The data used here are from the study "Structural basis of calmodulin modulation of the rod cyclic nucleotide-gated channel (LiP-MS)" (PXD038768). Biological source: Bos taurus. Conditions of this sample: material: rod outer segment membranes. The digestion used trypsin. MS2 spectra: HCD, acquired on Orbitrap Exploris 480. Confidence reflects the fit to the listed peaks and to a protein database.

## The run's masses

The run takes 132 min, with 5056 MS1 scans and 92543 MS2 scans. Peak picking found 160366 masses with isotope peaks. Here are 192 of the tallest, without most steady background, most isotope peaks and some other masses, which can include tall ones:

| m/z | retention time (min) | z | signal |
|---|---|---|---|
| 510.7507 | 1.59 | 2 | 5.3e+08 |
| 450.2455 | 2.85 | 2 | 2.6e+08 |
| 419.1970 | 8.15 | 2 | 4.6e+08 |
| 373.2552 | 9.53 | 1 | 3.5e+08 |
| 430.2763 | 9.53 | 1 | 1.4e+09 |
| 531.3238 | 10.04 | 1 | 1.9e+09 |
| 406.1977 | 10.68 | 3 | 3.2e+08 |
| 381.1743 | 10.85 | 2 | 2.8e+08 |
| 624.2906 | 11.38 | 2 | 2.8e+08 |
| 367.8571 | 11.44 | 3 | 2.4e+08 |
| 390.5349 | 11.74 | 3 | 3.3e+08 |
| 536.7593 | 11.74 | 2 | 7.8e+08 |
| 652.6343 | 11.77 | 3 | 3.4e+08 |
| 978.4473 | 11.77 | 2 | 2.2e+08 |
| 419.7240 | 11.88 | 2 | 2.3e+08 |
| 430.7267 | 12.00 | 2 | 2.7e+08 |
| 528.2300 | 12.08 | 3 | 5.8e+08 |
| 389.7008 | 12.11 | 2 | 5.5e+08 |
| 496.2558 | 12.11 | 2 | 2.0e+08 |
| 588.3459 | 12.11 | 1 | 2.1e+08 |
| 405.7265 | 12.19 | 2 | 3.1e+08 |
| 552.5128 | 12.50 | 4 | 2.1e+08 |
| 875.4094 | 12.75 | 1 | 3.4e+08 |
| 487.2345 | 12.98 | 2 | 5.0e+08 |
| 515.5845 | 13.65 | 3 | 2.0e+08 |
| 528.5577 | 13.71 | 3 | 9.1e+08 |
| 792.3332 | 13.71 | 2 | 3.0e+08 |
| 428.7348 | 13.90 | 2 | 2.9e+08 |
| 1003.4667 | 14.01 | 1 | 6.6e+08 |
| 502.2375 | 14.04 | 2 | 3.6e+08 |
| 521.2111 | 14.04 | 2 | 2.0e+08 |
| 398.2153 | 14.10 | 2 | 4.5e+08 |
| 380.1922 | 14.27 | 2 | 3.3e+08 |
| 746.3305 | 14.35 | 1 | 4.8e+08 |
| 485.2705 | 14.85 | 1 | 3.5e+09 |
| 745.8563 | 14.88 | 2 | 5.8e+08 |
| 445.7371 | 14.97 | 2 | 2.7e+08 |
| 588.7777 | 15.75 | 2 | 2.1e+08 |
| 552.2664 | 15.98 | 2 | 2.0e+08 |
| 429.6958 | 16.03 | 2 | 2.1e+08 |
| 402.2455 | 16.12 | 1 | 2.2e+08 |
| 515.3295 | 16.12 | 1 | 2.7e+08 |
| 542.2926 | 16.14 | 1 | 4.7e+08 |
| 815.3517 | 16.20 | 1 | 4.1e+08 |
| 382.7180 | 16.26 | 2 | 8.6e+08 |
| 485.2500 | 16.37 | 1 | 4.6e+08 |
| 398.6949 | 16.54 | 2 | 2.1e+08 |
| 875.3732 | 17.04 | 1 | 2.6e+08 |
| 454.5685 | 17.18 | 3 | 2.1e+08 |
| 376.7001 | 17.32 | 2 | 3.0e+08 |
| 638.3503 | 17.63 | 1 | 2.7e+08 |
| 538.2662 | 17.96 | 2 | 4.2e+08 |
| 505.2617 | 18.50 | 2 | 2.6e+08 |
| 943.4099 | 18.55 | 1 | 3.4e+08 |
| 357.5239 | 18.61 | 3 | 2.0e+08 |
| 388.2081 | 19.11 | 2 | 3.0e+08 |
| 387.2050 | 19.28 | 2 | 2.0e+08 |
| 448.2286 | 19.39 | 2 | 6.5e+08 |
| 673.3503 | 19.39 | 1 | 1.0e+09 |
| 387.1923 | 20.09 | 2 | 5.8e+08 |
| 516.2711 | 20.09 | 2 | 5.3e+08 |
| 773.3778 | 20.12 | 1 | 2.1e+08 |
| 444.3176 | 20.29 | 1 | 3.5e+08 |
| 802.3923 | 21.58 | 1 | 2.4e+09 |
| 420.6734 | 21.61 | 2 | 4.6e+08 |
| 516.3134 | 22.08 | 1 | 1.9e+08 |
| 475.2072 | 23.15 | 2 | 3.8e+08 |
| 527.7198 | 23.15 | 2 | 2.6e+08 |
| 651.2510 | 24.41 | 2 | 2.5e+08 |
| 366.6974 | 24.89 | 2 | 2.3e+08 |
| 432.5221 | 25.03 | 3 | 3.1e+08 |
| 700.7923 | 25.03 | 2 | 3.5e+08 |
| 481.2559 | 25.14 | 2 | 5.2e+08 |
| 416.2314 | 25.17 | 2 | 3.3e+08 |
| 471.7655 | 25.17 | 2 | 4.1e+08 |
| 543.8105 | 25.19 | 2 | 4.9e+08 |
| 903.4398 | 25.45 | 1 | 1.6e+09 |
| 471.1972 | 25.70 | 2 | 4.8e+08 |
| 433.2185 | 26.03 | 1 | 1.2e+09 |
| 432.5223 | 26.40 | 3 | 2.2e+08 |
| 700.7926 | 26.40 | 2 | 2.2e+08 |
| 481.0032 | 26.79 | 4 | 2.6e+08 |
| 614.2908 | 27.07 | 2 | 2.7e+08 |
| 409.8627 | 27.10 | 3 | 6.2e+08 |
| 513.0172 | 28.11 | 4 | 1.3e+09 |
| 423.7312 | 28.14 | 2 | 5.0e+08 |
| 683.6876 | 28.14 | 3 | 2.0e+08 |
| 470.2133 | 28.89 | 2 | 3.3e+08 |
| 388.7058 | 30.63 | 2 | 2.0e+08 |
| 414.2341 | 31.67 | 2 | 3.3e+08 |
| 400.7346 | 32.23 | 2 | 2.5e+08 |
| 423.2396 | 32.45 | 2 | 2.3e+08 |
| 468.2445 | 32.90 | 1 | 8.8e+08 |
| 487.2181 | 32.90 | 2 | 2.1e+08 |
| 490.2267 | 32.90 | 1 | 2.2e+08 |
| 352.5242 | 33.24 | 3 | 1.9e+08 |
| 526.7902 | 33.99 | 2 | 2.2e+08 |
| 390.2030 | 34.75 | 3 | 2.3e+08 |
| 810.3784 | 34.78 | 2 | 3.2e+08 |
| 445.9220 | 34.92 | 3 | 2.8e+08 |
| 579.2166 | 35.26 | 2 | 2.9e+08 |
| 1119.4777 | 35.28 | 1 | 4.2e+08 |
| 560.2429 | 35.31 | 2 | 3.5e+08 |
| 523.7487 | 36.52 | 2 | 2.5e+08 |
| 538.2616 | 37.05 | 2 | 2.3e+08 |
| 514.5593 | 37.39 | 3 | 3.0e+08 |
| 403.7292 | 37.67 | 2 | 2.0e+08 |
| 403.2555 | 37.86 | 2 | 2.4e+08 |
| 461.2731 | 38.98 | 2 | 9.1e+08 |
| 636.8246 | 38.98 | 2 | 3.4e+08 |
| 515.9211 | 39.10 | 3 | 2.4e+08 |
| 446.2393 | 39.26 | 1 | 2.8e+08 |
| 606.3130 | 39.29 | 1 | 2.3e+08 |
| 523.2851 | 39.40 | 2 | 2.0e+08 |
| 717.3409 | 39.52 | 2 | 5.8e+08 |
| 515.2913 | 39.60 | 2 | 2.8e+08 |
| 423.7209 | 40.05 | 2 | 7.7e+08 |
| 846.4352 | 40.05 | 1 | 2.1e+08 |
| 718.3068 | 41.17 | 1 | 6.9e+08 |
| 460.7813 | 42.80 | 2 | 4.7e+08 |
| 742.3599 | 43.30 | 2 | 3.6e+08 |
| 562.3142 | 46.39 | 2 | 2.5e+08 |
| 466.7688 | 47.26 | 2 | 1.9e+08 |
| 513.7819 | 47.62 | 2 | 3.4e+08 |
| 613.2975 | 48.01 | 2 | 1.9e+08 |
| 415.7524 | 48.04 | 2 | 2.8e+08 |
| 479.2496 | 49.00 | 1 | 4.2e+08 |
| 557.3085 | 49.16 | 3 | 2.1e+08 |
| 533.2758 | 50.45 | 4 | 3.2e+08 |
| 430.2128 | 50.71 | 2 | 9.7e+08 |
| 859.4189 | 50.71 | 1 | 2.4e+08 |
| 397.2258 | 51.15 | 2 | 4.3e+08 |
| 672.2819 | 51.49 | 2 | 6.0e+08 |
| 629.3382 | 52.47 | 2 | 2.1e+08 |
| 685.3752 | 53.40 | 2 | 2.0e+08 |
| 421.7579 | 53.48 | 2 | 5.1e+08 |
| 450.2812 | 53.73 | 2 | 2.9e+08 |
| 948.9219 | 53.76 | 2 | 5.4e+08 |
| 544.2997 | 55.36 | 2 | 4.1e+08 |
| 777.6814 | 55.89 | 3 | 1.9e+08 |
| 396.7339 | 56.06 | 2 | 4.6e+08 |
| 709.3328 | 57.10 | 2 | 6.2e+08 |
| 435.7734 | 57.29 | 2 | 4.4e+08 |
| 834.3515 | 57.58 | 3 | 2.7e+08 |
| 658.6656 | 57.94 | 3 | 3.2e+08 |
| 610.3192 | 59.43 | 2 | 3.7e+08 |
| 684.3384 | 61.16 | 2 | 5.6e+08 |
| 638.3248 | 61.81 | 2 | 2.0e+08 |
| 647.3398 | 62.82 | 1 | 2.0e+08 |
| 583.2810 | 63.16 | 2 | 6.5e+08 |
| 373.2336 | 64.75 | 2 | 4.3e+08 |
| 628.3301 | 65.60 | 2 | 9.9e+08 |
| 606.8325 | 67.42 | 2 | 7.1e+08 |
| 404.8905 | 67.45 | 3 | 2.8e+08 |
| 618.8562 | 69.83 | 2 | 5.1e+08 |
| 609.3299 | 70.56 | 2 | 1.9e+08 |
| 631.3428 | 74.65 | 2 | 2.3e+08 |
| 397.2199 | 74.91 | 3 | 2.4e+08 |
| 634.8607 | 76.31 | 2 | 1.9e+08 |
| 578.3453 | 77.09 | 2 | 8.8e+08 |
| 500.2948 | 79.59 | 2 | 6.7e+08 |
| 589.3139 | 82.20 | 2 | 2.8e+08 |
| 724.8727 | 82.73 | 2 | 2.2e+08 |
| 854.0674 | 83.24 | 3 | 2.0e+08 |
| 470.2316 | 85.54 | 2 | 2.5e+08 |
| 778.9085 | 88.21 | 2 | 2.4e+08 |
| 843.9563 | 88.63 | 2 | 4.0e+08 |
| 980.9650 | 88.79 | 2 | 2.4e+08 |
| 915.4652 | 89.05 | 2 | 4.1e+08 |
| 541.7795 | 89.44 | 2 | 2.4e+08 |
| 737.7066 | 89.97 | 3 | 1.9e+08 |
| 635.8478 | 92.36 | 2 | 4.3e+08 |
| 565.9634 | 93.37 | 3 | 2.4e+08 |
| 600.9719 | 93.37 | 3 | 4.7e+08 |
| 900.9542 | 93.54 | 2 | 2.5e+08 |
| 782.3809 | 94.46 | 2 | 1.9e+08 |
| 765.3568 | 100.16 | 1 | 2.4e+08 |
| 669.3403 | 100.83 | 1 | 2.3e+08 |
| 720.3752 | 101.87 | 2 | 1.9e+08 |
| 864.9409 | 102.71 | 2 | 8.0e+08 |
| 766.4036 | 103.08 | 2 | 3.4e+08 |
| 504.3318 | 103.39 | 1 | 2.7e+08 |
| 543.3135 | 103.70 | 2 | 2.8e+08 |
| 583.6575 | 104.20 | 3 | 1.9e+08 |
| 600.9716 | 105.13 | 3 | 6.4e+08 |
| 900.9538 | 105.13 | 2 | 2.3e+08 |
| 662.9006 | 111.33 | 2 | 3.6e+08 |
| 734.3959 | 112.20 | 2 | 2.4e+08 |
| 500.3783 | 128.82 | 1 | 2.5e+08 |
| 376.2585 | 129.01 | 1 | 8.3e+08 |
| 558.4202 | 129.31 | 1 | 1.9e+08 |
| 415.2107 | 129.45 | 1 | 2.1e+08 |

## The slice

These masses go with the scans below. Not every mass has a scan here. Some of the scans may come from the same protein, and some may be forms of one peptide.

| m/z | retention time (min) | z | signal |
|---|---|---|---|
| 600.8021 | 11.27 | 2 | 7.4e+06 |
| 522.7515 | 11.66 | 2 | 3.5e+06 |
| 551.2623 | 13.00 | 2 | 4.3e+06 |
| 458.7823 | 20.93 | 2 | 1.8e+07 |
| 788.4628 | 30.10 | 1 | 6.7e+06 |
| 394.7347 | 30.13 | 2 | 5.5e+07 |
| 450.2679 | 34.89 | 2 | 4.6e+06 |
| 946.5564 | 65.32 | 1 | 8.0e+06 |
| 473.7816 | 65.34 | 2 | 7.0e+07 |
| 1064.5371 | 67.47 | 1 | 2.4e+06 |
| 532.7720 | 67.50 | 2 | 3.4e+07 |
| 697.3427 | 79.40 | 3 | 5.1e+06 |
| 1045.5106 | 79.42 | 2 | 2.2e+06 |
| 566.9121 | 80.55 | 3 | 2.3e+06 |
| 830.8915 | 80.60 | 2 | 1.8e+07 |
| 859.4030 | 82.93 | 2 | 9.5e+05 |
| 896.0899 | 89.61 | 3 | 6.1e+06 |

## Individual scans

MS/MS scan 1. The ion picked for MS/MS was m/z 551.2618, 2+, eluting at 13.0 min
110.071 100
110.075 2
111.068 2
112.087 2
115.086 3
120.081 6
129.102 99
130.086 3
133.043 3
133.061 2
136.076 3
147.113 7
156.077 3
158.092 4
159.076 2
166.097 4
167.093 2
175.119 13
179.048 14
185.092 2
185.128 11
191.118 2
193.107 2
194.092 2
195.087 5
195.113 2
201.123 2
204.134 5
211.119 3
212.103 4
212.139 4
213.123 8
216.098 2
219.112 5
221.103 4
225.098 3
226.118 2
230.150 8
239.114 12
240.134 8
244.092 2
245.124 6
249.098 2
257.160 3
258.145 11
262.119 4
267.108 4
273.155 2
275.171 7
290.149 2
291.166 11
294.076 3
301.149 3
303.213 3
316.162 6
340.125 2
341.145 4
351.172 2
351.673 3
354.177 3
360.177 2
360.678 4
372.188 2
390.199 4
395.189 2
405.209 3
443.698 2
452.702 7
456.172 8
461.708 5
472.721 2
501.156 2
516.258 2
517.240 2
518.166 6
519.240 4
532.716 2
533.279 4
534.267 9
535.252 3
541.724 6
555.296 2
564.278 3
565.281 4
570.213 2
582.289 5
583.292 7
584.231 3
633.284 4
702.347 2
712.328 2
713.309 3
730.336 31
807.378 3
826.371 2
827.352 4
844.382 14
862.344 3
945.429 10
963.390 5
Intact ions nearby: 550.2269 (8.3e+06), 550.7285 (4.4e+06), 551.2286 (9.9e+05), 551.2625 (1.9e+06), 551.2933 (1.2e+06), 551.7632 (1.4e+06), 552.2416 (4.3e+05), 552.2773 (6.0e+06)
Peak annotations: y1 = 147.11, y2 = 275.17, y3 = 390.20, y4 = 519.24, y5 = 633.28, y6 = 730.34, y7 = 844.38, y8 = 945.43, b2 = 258.15, b3 = 372.19, b6 = 712.33, b7 = 827.35, y1-NH3 = 130.09, y2-H2O = 257.16, y6-NH3 = 713.31, y7-H2O = 826.37, b2-H2O = 240.13, b3-H2O = 354.18, a1 = 129.10, a2 = 230.15, int. PNE = 341.15, int. PNED = 456.17, int. PNEDQ = 584.23
Best match: (+57.02)-VTNPNEDQK
Estimated confidence: very likely
Other possibilities: nothing close

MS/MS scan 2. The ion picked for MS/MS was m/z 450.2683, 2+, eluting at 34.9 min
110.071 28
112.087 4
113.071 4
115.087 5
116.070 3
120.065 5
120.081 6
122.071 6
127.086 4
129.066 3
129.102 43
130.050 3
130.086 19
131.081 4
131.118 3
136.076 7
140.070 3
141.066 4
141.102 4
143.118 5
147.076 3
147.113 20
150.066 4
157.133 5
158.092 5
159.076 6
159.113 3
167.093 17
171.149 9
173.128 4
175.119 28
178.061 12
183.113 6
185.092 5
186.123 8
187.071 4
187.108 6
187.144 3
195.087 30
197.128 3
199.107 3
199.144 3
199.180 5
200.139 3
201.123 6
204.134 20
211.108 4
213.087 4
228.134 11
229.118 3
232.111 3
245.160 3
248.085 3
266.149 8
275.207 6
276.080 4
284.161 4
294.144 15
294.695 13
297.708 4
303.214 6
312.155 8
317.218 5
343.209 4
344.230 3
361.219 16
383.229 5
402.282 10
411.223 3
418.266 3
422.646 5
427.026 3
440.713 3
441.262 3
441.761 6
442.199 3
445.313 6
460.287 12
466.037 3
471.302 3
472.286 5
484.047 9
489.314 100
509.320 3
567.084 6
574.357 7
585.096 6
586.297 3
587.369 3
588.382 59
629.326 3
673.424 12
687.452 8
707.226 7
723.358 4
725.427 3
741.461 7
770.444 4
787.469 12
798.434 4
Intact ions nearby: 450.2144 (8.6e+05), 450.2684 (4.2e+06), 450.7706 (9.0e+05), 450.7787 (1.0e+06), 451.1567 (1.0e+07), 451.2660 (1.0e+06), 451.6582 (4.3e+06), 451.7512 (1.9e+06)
Peak annotations: y1 = 147.11, y2 = 303.21, y3 = 402.28, y4 = 489.31, y4 2+ = 245.16, y5 = 588.38, y5 2+ = 294.70, y6 = 687.45, y6 2+ = 344.23, b2 = 213.09, b3 = 312.16, b4 = 411.22, y1-H2O = 129.10, y1-NH3 = 130.09, y4-H2O = 471.30, y4-NH3 = 472.29, b3-H2O = 294.14, a2 = 185.09, a3 = 284.16, a4 = 383.23, prec-H2O 2+ = 441.26, int. SVR = 343.21, imm R-NH3 = 112.09
Best match: (-17.03)-QTVVSVRK
Estimated confidence: very likely
Other possibilities: nothing close

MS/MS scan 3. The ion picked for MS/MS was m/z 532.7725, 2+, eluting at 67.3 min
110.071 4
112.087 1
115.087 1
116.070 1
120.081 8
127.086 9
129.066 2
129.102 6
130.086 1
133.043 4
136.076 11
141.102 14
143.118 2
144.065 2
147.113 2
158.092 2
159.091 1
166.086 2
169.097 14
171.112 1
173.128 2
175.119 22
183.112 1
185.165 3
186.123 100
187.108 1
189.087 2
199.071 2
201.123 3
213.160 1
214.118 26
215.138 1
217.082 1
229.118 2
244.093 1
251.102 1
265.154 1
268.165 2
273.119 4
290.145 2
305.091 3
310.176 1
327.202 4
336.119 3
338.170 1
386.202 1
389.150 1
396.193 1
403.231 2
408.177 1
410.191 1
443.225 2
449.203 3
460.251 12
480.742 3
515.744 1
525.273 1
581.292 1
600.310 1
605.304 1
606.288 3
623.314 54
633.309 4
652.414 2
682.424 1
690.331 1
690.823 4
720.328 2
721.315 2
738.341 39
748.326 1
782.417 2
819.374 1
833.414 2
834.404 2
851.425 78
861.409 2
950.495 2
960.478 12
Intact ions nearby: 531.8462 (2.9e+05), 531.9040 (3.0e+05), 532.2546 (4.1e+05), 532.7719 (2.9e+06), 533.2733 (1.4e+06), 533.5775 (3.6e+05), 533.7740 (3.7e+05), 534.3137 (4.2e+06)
Peak annotations: y1 = 175.12, y2 = 290.15, y3 = 403.23, y4 = 460.25, y5 = 623.31, y6 = 738.34, y7 = 851.43, y8 = 950.50, b2 = 214.12, b3 = 327.20, y1-NH3 = 158.09, y2-NH3 = 273.12, y3-NH3 = 386.20, y4-NH3 = 443.23, y5-NH3 = 606.29, y6-H2O = 720.33, y6-NH3 = 721.32, y7-H2O = 833.41, y7-NH3 = 834.40, b3-NH3 = 310.18, a2 = 186.12, int. GL-CO = 143.12, int. GL = 171.11, int. VL-CO = 185.17, int. LD-CO = 201.12, int. VL = 213.16, int. LD = 229.12, int. DYG = 336.12, int. LDYG = 449.20, imm R-NH3 = 112.09, imm Y = 136.08
Best match: NVLDYGLDR
Estimated confidence: near certain
Other possibilities: nothing close

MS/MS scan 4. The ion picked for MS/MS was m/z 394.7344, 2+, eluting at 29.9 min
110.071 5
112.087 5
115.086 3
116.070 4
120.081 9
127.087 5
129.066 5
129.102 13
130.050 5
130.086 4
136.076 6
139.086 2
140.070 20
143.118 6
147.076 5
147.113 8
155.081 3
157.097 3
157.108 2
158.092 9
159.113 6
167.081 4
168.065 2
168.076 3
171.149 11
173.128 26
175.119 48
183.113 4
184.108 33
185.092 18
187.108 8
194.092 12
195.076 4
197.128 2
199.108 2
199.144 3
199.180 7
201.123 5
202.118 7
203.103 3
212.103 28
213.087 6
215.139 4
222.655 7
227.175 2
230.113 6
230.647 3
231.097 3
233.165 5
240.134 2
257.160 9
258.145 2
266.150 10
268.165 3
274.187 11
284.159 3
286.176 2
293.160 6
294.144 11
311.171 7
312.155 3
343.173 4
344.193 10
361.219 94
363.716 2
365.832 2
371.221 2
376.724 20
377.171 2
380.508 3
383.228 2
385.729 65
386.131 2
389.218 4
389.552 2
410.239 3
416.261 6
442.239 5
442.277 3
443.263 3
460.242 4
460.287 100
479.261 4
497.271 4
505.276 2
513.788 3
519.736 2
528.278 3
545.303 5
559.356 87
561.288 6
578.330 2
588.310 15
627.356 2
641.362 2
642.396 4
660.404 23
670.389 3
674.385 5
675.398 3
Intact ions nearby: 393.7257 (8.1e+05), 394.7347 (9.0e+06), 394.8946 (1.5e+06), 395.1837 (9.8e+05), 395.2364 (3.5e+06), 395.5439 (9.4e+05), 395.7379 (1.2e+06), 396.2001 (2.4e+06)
Peak annotations: y1 = 175.12, y2 = 274.19, y3 = 361.22, y4 = 460.29, y4 2+ = 230.65, y5 = 559.36, y6 = 660.40, b2 = 230.11, y1-H2O = 157.11, y1-NH3 = 158.09, y2-NH3 = 257.16, y3-NH3 = 344.19, y4-H2O = 442.28, y4-NH3 = 443.26, y6-H2O = 642.40, b2-H2O = 212.10, b2-NH3 = 213.09, b3-H2O = 311.17, b3-NH3 = 312.16, b4-H2O = 410.24, b5-H2O = 497.27, a2 = 202.12, prec-H2O 2+ = 385.73, int. VS-CO = 159.11, int. VV-CO = 171.15, int. TV-CO = 173.13, int. TV-H2O = 183.11, int. VS = 187.11, int. VV = 199.14, int. TV = 201.12, int. VVS-H2O = 268.17, int. VVS = 286.18, imm R-NH3 = 112.09
Best match: QTVVSVR
Estimated confidence: near certain
Other possibilities: nothing close

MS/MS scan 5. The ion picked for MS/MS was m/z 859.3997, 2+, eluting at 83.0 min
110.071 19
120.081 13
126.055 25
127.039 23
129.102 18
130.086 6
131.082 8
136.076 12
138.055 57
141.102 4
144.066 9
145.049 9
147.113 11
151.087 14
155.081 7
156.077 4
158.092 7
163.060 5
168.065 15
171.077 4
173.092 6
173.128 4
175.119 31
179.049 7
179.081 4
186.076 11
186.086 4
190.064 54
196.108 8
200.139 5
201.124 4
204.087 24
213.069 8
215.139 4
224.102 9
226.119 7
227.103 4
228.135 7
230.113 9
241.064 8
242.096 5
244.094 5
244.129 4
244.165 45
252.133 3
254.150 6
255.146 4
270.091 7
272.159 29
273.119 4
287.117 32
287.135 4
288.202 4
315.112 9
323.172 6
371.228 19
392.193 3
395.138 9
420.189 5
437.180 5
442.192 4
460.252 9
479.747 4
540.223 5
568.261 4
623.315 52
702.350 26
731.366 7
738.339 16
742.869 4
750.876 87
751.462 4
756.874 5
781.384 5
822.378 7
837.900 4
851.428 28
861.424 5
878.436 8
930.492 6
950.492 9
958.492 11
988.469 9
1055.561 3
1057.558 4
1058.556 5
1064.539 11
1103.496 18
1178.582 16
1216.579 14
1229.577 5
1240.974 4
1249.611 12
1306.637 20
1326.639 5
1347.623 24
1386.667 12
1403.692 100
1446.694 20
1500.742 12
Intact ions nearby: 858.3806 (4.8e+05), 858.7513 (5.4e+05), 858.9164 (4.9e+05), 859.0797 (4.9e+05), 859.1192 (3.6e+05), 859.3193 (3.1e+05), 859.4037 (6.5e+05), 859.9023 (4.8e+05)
Relative to scan 3, the neutral mass is about 653.25 Da heavier. Shared peaks include that scan's y1, y4, y5, y6, y7 and y8.
Peak annotations: y1 = 175.12, y4 = 460.25, y5 = 623.32, y6 = 738.34, y7 = 851.43, y8 = 950.49, y9 = 1064.54, y10 = 1178.58, y11 = 1249.61, y12 = 1306.64, y13 = 1403.69, y13 2+ = 702.35, y14 = 1500.74, y14 2+ = 750.88, b2 = 315.11, b5 = 540.22, y1-NH3 = 158.09, y2-NH3 = 273.12, y13-NH3 = 1386.67, a1 = 190.06, a2 = 287.12, int. PG = 155.08, int. AN = 186.09, int. PGA = 226.12, int. PPG = 252.13, int. PPGA = 323.17, imm Y = 136.08
Best match: (+57.02)-C(+57.02)PPGANNVLDYGLDR
Estimated confidence: very likely
Other possibilities: nothing close

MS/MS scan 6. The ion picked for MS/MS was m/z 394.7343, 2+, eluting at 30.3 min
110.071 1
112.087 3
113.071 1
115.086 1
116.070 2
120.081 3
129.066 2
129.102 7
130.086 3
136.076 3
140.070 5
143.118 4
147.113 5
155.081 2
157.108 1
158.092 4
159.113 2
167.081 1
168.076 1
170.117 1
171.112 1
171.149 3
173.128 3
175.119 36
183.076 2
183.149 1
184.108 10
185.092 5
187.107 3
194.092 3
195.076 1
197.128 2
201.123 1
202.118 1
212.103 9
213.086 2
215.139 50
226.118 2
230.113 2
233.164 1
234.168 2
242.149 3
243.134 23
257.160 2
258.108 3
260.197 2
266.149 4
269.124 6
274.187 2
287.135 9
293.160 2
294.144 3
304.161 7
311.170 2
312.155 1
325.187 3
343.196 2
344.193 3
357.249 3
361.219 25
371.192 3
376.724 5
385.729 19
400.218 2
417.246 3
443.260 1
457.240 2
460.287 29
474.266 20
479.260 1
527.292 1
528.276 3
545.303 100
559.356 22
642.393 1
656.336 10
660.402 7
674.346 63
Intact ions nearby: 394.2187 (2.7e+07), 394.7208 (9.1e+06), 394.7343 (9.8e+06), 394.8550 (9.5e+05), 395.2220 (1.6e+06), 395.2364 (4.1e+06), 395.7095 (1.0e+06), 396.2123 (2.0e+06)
The same precursor as scan 4 and at about the same time. The peaks in common include that scan's b2, y1, y2, y3, y4, y5 and y6.
Peak annotations: y1 = 175.12, y2 = 274.19, y3 = 361.22, y4 = 460.29, y5 = 559.36, y6 = 660.40, b2 = 230.11, y1-H2O = 157.11, y1-NH3 = 158.09, y2-NH3 = 257.16, y3-NH3 = 344.19, y4-NH3 = 443.26, y6-H2O = 642.39, b2-H2O = 212.10, b2-NH3 = 213.09, b3-H2O = 311.17, b3-NH3 = 312.16, a2 = 202.12, prec-H2O 2+ = 385.73, imm R-NH3 = 112.09
Best match: QTVVSVR
Estimated confidence: near certain
Other possibilities: nothing close

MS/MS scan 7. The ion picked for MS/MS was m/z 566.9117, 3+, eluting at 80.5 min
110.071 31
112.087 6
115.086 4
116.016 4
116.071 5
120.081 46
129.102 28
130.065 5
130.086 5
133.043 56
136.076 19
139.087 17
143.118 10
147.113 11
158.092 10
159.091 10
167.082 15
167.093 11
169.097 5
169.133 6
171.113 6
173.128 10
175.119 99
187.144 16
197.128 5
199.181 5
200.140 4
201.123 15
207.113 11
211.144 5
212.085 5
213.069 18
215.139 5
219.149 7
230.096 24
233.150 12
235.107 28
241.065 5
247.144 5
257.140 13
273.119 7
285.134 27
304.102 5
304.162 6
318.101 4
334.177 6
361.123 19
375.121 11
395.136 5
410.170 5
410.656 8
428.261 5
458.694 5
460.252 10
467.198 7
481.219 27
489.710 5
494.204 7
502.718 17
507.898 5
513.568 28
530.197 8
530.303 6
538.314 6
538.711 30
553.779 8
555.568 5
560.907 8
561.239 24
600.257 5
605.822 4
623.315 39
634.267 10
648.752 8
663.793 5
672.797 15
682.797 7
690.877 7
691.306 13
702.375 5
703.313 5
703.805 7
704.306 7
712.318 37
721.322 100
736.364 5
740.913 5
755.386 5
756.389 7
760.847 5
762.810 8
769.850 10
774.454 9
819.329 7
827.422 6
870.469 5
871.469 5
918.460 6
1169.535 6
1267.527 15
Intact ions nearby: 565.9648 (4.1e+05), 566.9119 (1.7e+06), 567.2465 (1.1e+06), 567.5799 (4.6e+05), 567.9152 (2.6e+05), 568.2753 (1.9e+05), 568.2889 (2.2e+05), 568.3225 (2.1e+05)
Peak annotations: y1 = 175.12, y4 = 460.25, y5 = 623.32, y12 2+ = 672.80, y13 2+ = 721.32, y13 3+ = 481.22, y14 2+ = 769.85, y14 3+ = 513.57, y1-NH3 = 158.09, y2-NH3 = 273.12, y10-NH3 2+ = 600.26, y12-H2O 2+ = 663.79, y13-H2O 2+ = 712.32, y14-H2O 2+ = 760.85, a1 = 133.04, a2 = 230.10, prec-H2O 3+ = 560.91, prec-NH3 3+ = 561.24, int. YGL = 334.18, imm R-NH3 = 112.09, imm Y = 136.08
Best match: C(+57.02)PPGANNVLDYGLDR, carrying a calcium ion in place of two protons (+37.947 Da) at an undetermined site
Estimated confidence: toss-up
Other possibilities: nothing close

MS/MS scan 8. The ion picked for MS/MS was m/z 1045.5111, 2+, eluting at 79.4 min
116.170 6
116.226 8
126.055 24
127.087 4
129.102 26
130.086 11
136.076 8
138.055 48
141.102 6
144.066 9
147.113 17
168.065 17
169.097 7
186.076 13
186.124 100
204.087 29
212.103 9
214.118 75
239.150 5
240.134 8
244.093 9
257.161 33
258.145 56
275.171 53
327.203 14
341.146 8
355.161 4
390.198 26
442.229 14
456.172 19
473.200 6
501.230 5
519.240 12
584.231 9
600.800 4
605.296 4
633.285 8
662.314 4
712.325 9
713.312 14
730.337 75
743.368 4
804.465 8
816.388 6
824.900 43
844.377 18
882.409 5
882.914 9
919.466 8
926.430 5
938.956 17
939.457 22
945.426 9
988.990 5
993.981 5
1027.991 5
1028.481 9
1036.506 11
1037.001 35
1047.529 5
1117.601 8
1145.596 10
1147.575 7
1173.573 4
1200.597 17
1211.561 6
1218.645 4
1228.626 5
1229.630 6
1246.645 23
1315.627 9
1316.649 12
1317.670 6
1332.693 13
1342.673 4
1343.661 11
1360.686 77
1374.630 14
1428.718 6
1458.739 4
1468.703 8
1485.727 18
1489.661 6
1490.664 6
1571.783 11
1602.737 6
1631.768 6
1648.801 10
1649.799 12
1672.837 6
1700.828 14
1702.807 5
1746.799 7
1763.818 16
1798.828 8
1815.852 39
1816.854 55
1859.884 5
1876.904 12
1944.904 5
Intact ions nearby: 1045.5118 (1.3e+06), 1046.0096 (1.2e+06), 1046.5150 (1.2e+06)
Relative to scan 1, the neutral mass is about 988.50 Da heavier. Shared peaks include scan 1's y1, y2, y3, y4, y5, y6, y7 and y8. Moved by the same mass: scan 1's b2 to 1246.65 (b11 here), b3 to 1360.69 (b12 here), b6 to 1700.83 (b15 here), b7 to 1815.85 (b16 here).
Peak annotations: y1 = 147.11, y2 = 275.17, y3 = 390.20, y4 = 519.24, y5 = 633.29, y6 = 730.34, y7 = 844.38, y8 = 945.43, y10 = 1200.60, y10 2+ = 600.80, y11 = 1315.63, y12 = 1428.72, y13 = 1485.73, y13 2+ = 743.37, y14 = 1648.80, y14 2+ = 824.90, y15 = 1763.82, y15 2+ = 882.41, y16 = 1876.90, y16 2+ = 938.96, b2 = 214.12, b3 = 327.20, b4 = 442.23, b5 = 605.30, b6 = 662.31, b10 = 1145.60, b11 = 1246.65, b12 = 1360.69, b14 = 1571.78, b15 = 1700.83, b16 = 1815.85, y1-H2O = 129.10, y1-NH3 = 130.09, y2-H2O = 257.16, y2-NH3 = 258.15, y4-H2O = 501.23, y6-H2O = 712.33, y6-NH3 = 713.31, y13-NH3 = 1468.70, y14-NH3 = 1631.77, y14-NH3 2+ = 816.39, y15-NH3 = 1746.80, y16-NH3 = 1859.88, b11-H2O = 1228.63, b12-H2O = 1342.67, b12-NH3 = 1343.66, b16-NH3 = 1798.83, a2 = 186.12, a10 = 1117.60, a11 = 1218.65, a12 = 1332.69, a15 = 1672.84, prec-H2O 2+ = 1036.51, prec-NH3 2+ = 1037.00, int. NP = 212.10, int. NE = 244.09, int. PNE = 341.15, int. PNED = 456.17, int. PNEDQ = 584.23, imm Y = 136.08, y15 2+ M+1 = 882.91, y16 2+ M+1 = 939.46, b11-H2O M+1 = 1229.63, y14 M+1 = 1649.80, b16 M+1 = 1816.85
Best match: NVLDYGLDRVTNPNEDQK
Estimated confidence: near certain
Other possibilities: nothing close

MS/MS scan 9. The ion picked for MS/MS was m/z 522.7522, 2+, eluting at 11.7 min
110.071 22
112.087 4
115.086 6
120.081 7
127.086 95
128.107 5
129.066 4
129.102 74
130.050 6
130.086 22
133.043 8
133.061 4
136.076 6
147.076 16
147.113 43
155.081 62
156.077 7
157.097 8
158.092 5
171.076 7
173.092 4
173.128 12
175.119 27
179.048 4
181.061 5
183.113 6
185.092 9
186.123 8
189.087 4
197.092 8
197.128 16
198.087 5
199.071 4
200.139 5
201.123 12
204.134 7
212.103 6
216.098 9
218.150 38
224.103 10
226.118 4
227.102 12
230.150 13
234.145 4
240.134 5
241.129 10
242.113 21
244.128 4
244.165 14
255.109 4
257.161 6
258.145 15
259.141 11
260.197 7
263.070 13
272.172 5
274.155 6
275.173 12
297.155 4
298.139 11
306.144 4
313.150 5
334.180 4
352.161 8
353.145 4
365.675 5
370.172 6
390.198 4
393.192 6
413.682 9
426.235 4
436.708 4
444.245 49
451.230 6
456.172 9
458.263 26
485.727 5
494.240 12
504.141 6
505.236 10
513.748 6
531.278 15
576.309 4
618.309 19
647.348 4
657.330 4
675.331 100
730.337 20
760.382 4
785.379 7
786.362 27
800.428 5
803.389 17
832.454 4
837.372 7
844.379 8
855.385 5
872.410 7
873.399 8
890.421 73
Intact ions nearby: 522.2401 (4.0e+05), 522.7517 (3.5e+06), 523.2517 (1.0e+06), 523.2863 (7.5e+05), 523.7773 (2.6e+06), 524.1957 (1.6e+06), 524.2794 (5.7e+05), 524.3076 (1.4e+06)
Relative to scan 1, this peptide measures about 57.02 Da lighter. The peaks in common include scan 1's y1, y2, y3, y6 and y7. Shifted by that mass: that scan's b2 to 201.12.
Peak annotations: y1 = 147.11, y2 = 275.17, y3 = 390.20, y6 = 730.34, y6 2+ = 365.68, y7 = 844.38, b2 = 201.12, y1-H2O = 129.10, y1-NH3 = 130.09, y2-H2O = 257.16, y2-NH3 = 258.15, b2-H2O = 183.11, b3-H2O = 297.16, b3-NH3 = 298.14, a2 = 173.13, prec-H2O 2+ = 513.75
Best match: VTNPNEDQK
Estimated confidence: very likely
Other possibilities: nothing close

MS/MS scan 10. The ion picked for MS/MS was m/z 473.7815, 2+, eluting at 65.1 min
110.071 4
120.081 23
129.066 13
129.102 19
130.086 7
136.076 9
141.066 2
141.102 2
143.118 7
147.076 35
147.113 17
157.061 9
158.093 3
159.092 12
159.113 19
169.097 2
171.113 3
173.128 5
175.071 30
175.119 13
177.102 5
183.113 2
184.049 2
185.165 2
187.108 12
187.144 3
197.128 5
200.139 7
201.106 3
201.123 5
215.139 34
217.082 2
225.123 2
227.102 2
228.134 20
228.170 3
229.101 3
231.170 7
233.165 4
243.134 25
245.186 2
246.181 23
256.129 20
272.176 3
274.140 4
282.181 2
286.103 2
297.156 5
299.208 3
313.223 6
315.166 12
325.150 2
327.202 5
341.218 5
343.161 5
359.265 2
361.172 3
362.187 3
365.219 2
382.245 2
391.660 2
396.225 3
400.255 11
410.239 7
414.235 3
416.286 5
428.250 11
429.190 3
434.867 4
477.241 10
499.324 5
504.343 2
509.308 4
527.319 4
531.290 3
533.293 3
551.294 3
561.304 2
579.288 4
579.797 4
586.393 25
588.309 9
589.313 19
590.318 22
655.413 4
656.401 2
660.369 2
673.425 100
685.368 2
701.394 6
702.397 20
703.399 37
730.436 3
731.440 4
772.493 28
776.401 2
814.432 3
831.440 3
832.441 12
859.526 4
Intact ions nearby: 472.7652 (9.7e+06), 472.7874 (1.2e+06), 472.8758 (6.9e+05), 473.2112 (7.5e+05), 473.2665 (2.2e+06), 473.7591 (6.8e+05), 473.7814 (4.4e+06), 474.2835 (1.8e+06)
Peak annotations: y1 = 147.11, y2 = 246.18, y3 = 359.27, y4 = 416.29, y6 = 586.39, y7 = 673.43, y8 = 772.49, y9 = 859.53, b2 = 175.07, b3 = 274.14, b4 = 361.17, y1-H2O = 129.10, y1-NH3 = 130.09, y2-H2O = 228.17, y7-H2O = 655.41, y7-NH3 = 656.40, b2-H2O = 157.06, b3-H2O = 256.13, b4-H2O = 343.16, a2 = 147.08, int. LGG = 228.13, int. SLGG = 315.17, int. GGIV = 327.20, int. LGGI = 341.22
Best match: SSVSLGGIVK
Estimated confidence: near certain
Other possibilities: nothing close

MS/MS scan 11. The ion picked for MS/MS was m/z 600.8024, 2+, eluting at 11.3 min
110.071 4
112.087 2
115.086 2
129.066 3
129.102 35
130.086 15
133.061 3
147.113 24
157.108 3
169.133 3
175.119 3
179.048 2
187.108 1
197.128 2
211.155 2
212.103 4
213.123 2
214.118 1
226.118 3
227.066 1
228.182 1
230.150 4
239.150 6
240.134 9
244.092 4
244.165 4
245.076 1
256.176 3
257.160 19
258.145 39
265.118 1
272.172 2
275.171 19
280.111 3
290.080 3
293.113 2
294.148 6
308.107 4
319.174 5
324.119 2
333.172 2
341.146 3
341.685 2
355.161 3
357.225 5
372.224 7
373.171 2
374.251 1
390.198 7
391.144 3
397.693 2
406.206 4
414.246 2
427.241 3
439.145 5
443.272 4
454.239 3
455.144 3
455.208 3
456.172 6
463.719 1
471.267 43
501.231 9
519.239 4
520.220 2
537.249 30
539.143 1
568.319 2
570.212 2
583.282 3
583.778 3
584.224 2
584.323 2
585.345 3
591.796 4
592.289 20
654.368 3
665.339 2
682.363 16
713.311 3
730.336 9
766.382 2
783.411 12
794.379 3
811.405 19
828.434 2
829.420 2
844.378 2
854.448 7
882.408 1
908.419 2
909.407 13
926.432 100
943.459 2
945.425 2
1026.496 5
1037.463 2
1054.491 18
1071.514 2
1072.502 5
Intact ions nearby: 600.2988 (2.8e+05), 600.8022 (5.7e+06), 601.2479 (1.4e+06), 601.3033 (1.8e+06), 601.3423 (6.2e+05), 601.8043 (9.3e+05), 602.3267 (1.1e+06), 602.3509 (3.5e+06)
Relative to scan 1, the neutral mass is about 99.08 Da heavier. Shared peaks include that scan's y1, y2, y3, y4, y6, y7 and y8. Moved by the same mass: that scan's b2 to 357.23 (b3 here), b3 to 471.27 (b4 here), b6 to 811.41 (b7 here), b7 to 926.43 (b8 here).
Peak annotations: y1 = 147.11, y2 = 275.17, y3 = 390.20, y4 = 519.24, y6 = 730.34, y7 = 844.38, y8 = 945.43, b2 = 256.18, b3 = 357.23, b4 = 471.27, b5 = 568.32, b6 = 682.36, b6 2+ = 341.69, b7 = 811.41, b7 2+ = 406.21, b8 = 926.43, b8 2+ = 463.72, b9 = 1054.49, y1-H2O = 129.10, y1-NH3 = 130.09, y2-H2O = 257.16, y2-NH3 = 258.15, y3-NH3 = 373.17, y4-H2O = 501.23, y6-NH3 = 713.31, b2-NH3 = 239.15, b4-NH3 = 454.24, b6-NH3 = 665.34, b6-NH3 2+ = 333.17, b7-NH3 = 794.38, b7-NH3 2+ = 397.69, b8-H2O = 908.42, b8-NH3 = 909.41, b8-NH3 2+ = 455.21, b9-NH3 = 1037.46, a2 = 228.18, a4 = 443.27, a6 = 654.37, a7 = 783.41, a9 = 1026.50, prec-H2O 2+ = 591.80, prec-NH3 2+ = 592.29, int. NP = 212.10, int. ED-H2O = 227.07, int. NE = 244.09, int. ED = 245.08, int. PNE = 341.15, int. PNED = 456.17, imm R-NH3 = 112.09
Best match: RVTNPNEDQK
Estimated confidence: near certain
Other possibilities: nothing close

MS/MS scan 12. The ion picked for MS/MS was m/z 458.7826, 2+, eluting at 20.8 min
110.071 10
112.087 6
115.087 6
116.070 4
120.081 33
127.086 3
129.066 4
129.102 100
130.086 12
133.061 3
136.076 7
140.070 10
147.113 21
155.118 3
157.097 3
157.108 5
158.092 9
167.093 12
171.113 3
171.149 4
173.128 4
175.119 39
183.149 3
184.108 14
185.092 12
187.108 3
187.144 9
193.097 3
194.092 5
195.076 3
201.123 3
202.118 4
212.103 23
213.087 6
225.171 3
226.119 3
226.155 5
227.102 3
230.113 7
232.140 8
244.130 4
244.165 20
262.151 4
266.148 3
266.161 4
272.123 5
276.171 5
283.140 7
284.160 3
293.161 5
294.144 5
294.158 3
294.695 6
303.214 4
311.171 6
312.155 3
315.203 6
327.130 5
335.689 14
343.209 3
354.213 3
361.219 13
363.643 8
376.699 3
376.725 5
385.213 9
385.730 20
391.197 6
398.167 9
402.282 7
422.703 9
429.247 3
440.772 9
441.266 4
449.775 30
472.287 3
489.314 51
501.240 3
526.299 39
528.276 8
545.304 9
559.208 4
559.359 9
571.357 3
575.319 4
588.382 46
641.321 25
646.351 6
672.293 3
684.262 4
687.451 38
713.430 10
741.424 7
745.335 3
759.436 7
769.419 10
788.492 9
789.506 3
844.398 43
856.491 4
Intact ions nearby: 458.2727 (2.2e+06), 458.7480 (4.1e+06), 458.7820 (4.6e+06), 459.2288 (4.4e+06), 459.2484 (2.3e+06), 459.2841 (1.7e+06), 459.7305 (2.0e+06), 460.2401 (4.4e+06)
Compared with scan 2, the neutral mass is about 17.03 Da heavier. Recurring here: scan 2's y1, y2, y3, y4, y5, y5 2+ and y6. Moved by the same mass: that scan's b2 to 230.11.
Peak annotations: y1 = 147.11, y2 = 303.21, y3 = 402.28, y4 = 489.31, y5 = 588.38, y5 2+ = 294.70, y6 = 687.45, y7 = 788.49, b2 = 230.11, b7 2+ = 385.73, y1-H2O = 129.10, y1-NH3 = 130.09, y4-NH3 = 472.29, y5-NH3 = 571.36, b2-H2O = 212.10, b2-NH3 = 213.09, b3-H2O = 311.17, b3-NH3 = 312.16, b7-H2O 2+ = 376.73, a2 = 202.12, prec-H2O 2+ = 449.78, int. SVR = 343.21, imm R-NH3 = 112.09
Best match: QTVVSVRK
Estimated confidence: near certain
Other possibilities: nothing close
Likely also present: FKDPNAPK (2+, m/z 458.75): y2 = 244.17, b2 = 276.17, y3 = 315.20, b3 = 391.20, y4 = 429.25, y5 = 526.30, y6 = 641.32, y7 = 769.42

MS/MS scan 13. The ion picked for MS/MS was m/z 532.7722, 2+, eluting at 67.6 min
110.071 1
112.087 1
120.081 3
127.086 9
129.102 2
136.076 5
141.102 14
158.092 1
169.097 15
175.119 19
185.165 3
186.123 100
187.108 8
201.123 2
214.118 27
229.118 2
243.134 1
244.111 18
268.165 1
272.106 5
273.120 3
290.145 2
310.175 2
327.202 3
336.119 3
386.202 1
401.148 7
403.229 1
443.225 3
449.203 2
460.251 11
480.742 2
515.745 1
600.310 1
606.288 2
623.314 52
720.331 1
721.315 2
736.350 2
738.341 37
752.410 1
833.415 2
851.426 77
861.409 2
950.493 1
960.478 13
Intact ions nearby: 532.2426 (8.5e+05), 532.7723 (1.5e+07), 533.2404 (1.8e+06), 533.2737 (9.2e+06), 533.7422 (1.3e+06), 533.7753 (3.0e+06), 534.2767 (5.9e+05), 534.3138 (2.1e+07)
Same precursor as scan 3 and at about the same time. Shared peaks include scan 3's y1, y2, y3, y4, y5, y6, y7 and y8.
Peak annotations: y1 = 175.12, y2 = 290.15, y3 = 403.23, y4 = 460.25, y5 = 623.31, y6 = 738.34, y7 = 851.43, y8 = 950.49, b2 = 214.12, b3 = 327.20, y1-NH3 = 158.09, y2-NH3 = 273.12, y3-NH3 = 386.20, y4-NH3 = 443.23, y5-NH3 = 606.29, y6-H2O = 720.33, y6-NH3 = 721.32, y7-H2O = 833.42, b3-NH3 = 310.18, a2 = 186.12, int. LD-CO = 201.12, int. LD = 229.12, int. DYG = 336.12, int. LDYG = 449.20, imm R-NH3 = 112.09, imm Y = 136.08
Best match: NVLDYGLDR
Estimated confidence: near certain
Other possibilities: nothing close

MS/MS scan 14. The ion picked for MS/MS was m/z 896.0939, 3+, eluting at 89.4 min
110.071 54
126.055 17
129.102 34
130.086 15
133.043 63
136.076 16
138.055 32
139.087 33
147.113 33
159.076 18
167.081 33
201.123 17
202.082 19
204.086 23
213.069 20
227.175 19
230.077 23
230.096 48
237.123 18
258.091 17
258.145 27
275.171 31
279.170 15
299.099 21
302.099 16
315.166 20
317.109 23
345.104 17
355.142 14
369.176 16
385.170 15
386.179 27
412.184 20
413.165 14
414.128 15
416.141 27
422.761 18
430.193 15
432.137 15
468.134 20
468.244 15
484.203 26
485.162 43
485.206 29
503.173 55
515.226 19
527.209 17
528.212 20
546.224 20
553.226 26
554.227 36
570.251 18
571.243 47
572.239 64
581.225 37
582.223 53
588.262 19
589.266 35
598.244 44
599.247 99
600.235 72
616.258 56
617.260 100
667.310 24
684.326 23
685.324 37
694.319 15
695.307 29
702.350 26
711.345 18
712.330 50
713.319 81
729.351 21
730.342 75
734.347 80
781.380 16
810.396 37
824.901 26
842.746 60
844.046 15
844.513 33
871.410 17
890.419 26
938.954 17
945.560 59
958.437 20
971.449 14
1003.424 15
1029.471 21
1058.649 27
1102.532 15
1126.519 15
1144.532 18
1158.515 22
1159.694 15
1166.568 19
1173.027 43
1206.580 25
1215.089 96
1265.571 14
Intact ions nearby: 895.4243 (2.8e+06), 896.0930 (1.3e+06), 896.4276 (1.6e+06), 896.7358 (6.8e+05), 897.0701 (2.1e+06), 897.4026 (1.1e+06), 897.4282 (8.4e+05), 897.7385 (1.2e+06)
Relative to scan 8, this peptide measures about 596.25 Da heavier. The peaks in common include scan 8's y1, y2, y6, y14 2+ and y16 2+.
Peak annotations: y1 = 147.11, y2 = 275.17, y6 = 730.34, y14 2+ = 824.90, y16 2+ = 938.95, y19 2+ = 1102.53, y21 2+ = 1166.57, y22 2+ = 1215.09, y22 3+ = 810.40, y23 3+ = 842.75, b2 = 258.09, b3 = 355.14, y1-H2O = 129.10, y1-NH3 = 130.09, y2-NH3 = 258.15, y5-NH3 = 616.26, y6-H2O = 712.33, y22-NH3 2+ = 1206.58, a1 = 133.04, a2 = 230.10, prec-NH3 3+ = 890.42, int. VTN = 315.17, imm Y = 136.08
Best match: C(+57.02)PPGANNVLDYGLDRVTNPNEDQK
Estimated confidence: very likely
Other possibilities: nothing close

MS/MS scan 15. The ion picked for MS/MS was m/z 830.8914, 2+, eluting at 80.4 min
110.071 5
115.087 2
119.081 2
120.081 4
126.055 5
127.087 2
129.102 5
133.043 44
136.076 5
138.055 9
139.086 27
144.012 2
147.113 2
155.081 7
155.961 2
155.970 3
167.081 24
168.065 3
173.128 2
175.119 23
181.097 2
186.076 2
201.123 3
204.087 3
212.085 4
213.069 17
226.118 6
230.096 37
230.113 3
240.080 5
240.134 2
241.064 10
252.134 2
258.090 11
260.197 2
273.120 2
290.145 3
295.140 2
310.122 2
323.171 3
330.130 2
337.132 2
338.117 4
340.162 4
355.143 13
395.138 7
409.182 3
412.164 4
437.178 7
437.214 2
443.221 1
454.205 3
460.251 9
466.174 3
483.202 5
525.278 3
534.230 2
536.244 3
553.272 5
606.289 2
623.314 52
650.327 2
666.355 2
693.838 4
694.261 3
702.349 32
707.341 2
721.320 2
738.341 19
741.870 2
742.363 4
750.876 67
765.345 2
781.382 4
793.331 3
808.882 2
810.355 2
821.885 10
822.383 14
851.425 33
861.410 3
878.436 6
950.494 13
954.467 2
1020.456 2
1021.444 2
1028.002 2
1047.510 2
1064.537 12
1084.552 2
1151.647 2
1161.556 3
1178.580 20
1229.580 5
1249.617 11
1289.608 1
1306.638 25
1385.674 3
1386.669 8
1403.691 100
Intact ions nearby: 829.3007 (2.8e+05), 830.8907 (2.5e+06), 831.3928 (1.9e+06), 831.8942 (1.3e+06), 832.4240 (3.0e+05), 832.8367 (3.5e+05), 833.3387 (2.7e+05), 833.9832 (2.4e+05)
Against scan 5, this peptide measures about 57.02 Da lighter. The peaks in common include that scan's y8, y9, y10, y11, y12, y13, y13 2+ and y14 2+. Moved by the same mass: scan 5's b2 to 258.09, b5 to 483.20.
Peak annotations: y1 = 175.12, y2 = 290.15, y4 = 460.25, y5 = 623.31, y6 = 738.34, y7 = 851.43, y8 = 950.49, y9 = 1064.54, y10 = 1178.58, y11 = 1249.62, y12 = 1306.64, y13 = 1403.69, y13 2+ = 702.35, y14 2+ = 750.88, b2 = 258.09, b3 = 355.14, b4 = 412.16, b5 = 483.20, b8 = 810.36, y2-NH3 = 273.12, y4-NH3 = 443.22, y5-NH3 = 606.29, y6-NH3 = 721.32, y9-NH3 = 1047.51, y10-NH3 = 1161.56, y12-NH3 = 1289.61, y13-H2O = 1385.67, y13-NH3 = 1386.67, y13-NH3 2+ = 693.84, y14-H2O 2+ = 741.87, y14-NH3 2+ = 742.36, b2-H2O = 240.08, b3-H2O = 337.13, b7-NH3 = 694.26, b8-NH3 = 793.33, b10-H2O = 1020.46, b10-NH3 = 1021.44, a1 = 133.04, a2 = 230.10, prec-H2O 2+ = 821.89, prec-NH3 2+ = 822.38, int. PG-CO = 127.09, int. PG = 155.08, int. PGA = 226.12, int. PPG = 252.13, int. PPGA = 323.17, int. PGAN = 340.16, int. PPGAN = 437.21, int. PGANN = 454.21, int. PGANNV = 553.27, imm Y = 136.08
Best match: C(+57.02)PPGANNVLDYGLDR
Estimated confidence: near certain
Other possibilities: nothing close

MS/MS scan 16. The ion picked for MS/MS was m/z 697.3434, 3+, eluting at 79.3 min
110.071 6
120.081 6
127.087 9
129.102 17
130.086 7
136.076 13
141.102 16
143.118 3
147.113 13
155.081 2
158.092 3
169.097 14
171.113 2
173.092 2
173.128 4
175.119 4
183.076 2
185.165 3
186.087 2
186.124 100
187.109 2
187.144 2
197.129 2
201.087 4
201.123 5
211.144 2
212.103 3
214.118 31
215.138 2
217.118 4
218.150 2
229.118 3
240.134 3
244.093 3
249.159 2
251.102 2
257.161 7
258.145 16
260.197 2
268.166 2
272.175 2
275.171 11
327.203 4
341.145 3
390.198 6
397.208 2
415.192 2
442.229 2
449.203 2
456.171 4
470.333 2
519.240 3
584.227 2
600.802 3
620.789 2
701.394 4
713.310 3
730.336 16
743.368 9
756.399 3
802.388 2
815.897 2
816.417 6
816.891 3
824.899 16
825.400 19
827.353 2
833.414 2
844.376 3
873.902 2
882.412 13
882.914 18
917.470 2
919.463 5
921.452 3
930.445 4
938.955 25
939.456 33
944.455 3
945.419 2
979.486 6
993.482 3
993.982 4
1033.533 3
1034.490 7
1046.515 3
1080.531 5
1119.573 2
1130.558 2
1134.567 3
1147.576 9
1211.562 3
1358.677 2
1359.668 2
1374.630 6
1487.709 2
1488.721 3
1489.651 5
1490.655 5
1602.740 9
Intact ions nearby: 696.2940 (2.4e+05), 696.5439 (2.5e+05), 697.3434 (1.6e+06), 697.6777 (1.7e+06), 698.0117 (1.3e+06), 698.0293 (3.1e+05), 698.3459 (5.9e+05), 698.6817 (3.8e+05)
Same neutral mass as scan 8, in a different charge state and at about the same time. The peaks in common include scan 8's y6, y7, y8, y10 2+, y13 2+, y14 2+, y15 2+ and y16 2+.
Peak annotations: y1 = 147.11, y2 = 275.17, y3 = 390.20, y4 = 519.24, y6 = 730.34, y7 = 844.38, y8 = 945.42, y10 2+ = 600.80, y13 2+ = 743.37, y14 2+ = 824.90, y15 2+ = 882.41, y16 2+ = 938.96, b2 = 214.12, b3 = 327.20, b4 = 442.23, y1-H2O = 129.10, y1-NH3 = 130.09, y2-H2O = 257.16, y2-NH3 = 258.15, y6-NH3 = 713.31, y7-NH3 = 827.35, y14-H2O 2+ = 815.90, y15-NH3 2+ = 873.90, y16-NH3 2+ = 930.45, y17-H2O 2+ = 979.49, a2 = 186.12, int. GL-CO = 143.12, int. GL = 171.11, int. VT-CO = 173.13, int. VT = 201.12, int. NP = 212.10, int. LD = 229.12, int. NE = 244.09, int. PNE = 341.15, int. LDYG = 449.20, int. PNED = 456.17, int. PNEDQ = 584.23, imm Y = 136.08, y14 2+ M+1 = 825.40, y15 2+ M+1 = 882.91, y16 2+ M+1 = 939.46
Best match: NVLDYGLDRVTNPNEDQK
Estimated confidence: near certain
Other possibilities: nothing close

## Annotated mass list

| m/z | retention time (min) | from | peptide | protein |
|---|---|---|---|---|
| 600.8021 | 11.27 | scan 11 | RVTNPNEDQK | RGS9 |
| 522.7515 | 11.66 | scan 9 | VTNPNEDQK | RGS9 |
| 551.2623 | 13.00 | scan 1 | (+57.02)-VTNPNEDQK | RGS9 |
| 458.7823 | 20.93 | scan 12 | QTVVSVRK | RGS9 |
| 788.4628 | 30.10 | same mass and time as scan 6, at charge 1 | QTVVSVR | RGS9 |
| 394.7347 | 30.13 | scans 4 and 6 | QTVVSVR | RGS9 |
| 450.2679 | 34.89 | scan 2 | (-17.03)-QTVVSVRK | RGS9 |
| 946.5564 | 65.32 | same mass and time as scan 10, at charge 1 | SSVSLGGIVK | RGS9 |
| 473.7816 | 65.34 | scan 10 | SSVSLGGIVK | RGS9 |
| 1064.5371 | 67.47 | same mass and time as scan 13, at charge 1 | NVLDYGLDR | RGS9 |
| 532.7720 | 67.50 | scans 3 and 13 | NVLDYGLDR | RGS9 |
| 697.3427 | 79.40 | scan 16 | NVLDYGLDRVTNPNEDQK | RGS9 |
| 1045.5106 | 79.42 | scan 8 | NVLDYGLDRVTNPNEDQK | RGS9 |
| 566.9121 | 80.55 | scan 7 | C(+57.02)PPGANNVLDYGLDR, carrying a calcium ion in place of two protons (+37.947 Da) at an undetermined site (only a guess) | RGS9, if the peptide is right |
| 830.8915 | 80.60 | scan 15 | C(+57.02)PPGANNVLDYGLDR | RGS9 |
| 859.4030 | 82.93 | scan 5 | (+57.02)-C(+57.02)PPGANNVLDYGLDR | RGS9 |
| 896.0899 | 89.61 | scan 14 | C(+57.02)PPGANNVLDYGLDRVTNPNEDQK | RGS9 |

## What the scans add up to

- Scans 1, 2, 3, 4, 5, 6, 8, 9, 10, 11, 12, 13, 14, 15 and 16: 9 peptides of Regulator of G-protein signaling 9 (RGS9, O46469). These scans cover residues 193-224 and 240-249 of its 484 residues. Scan 7 may belong here too.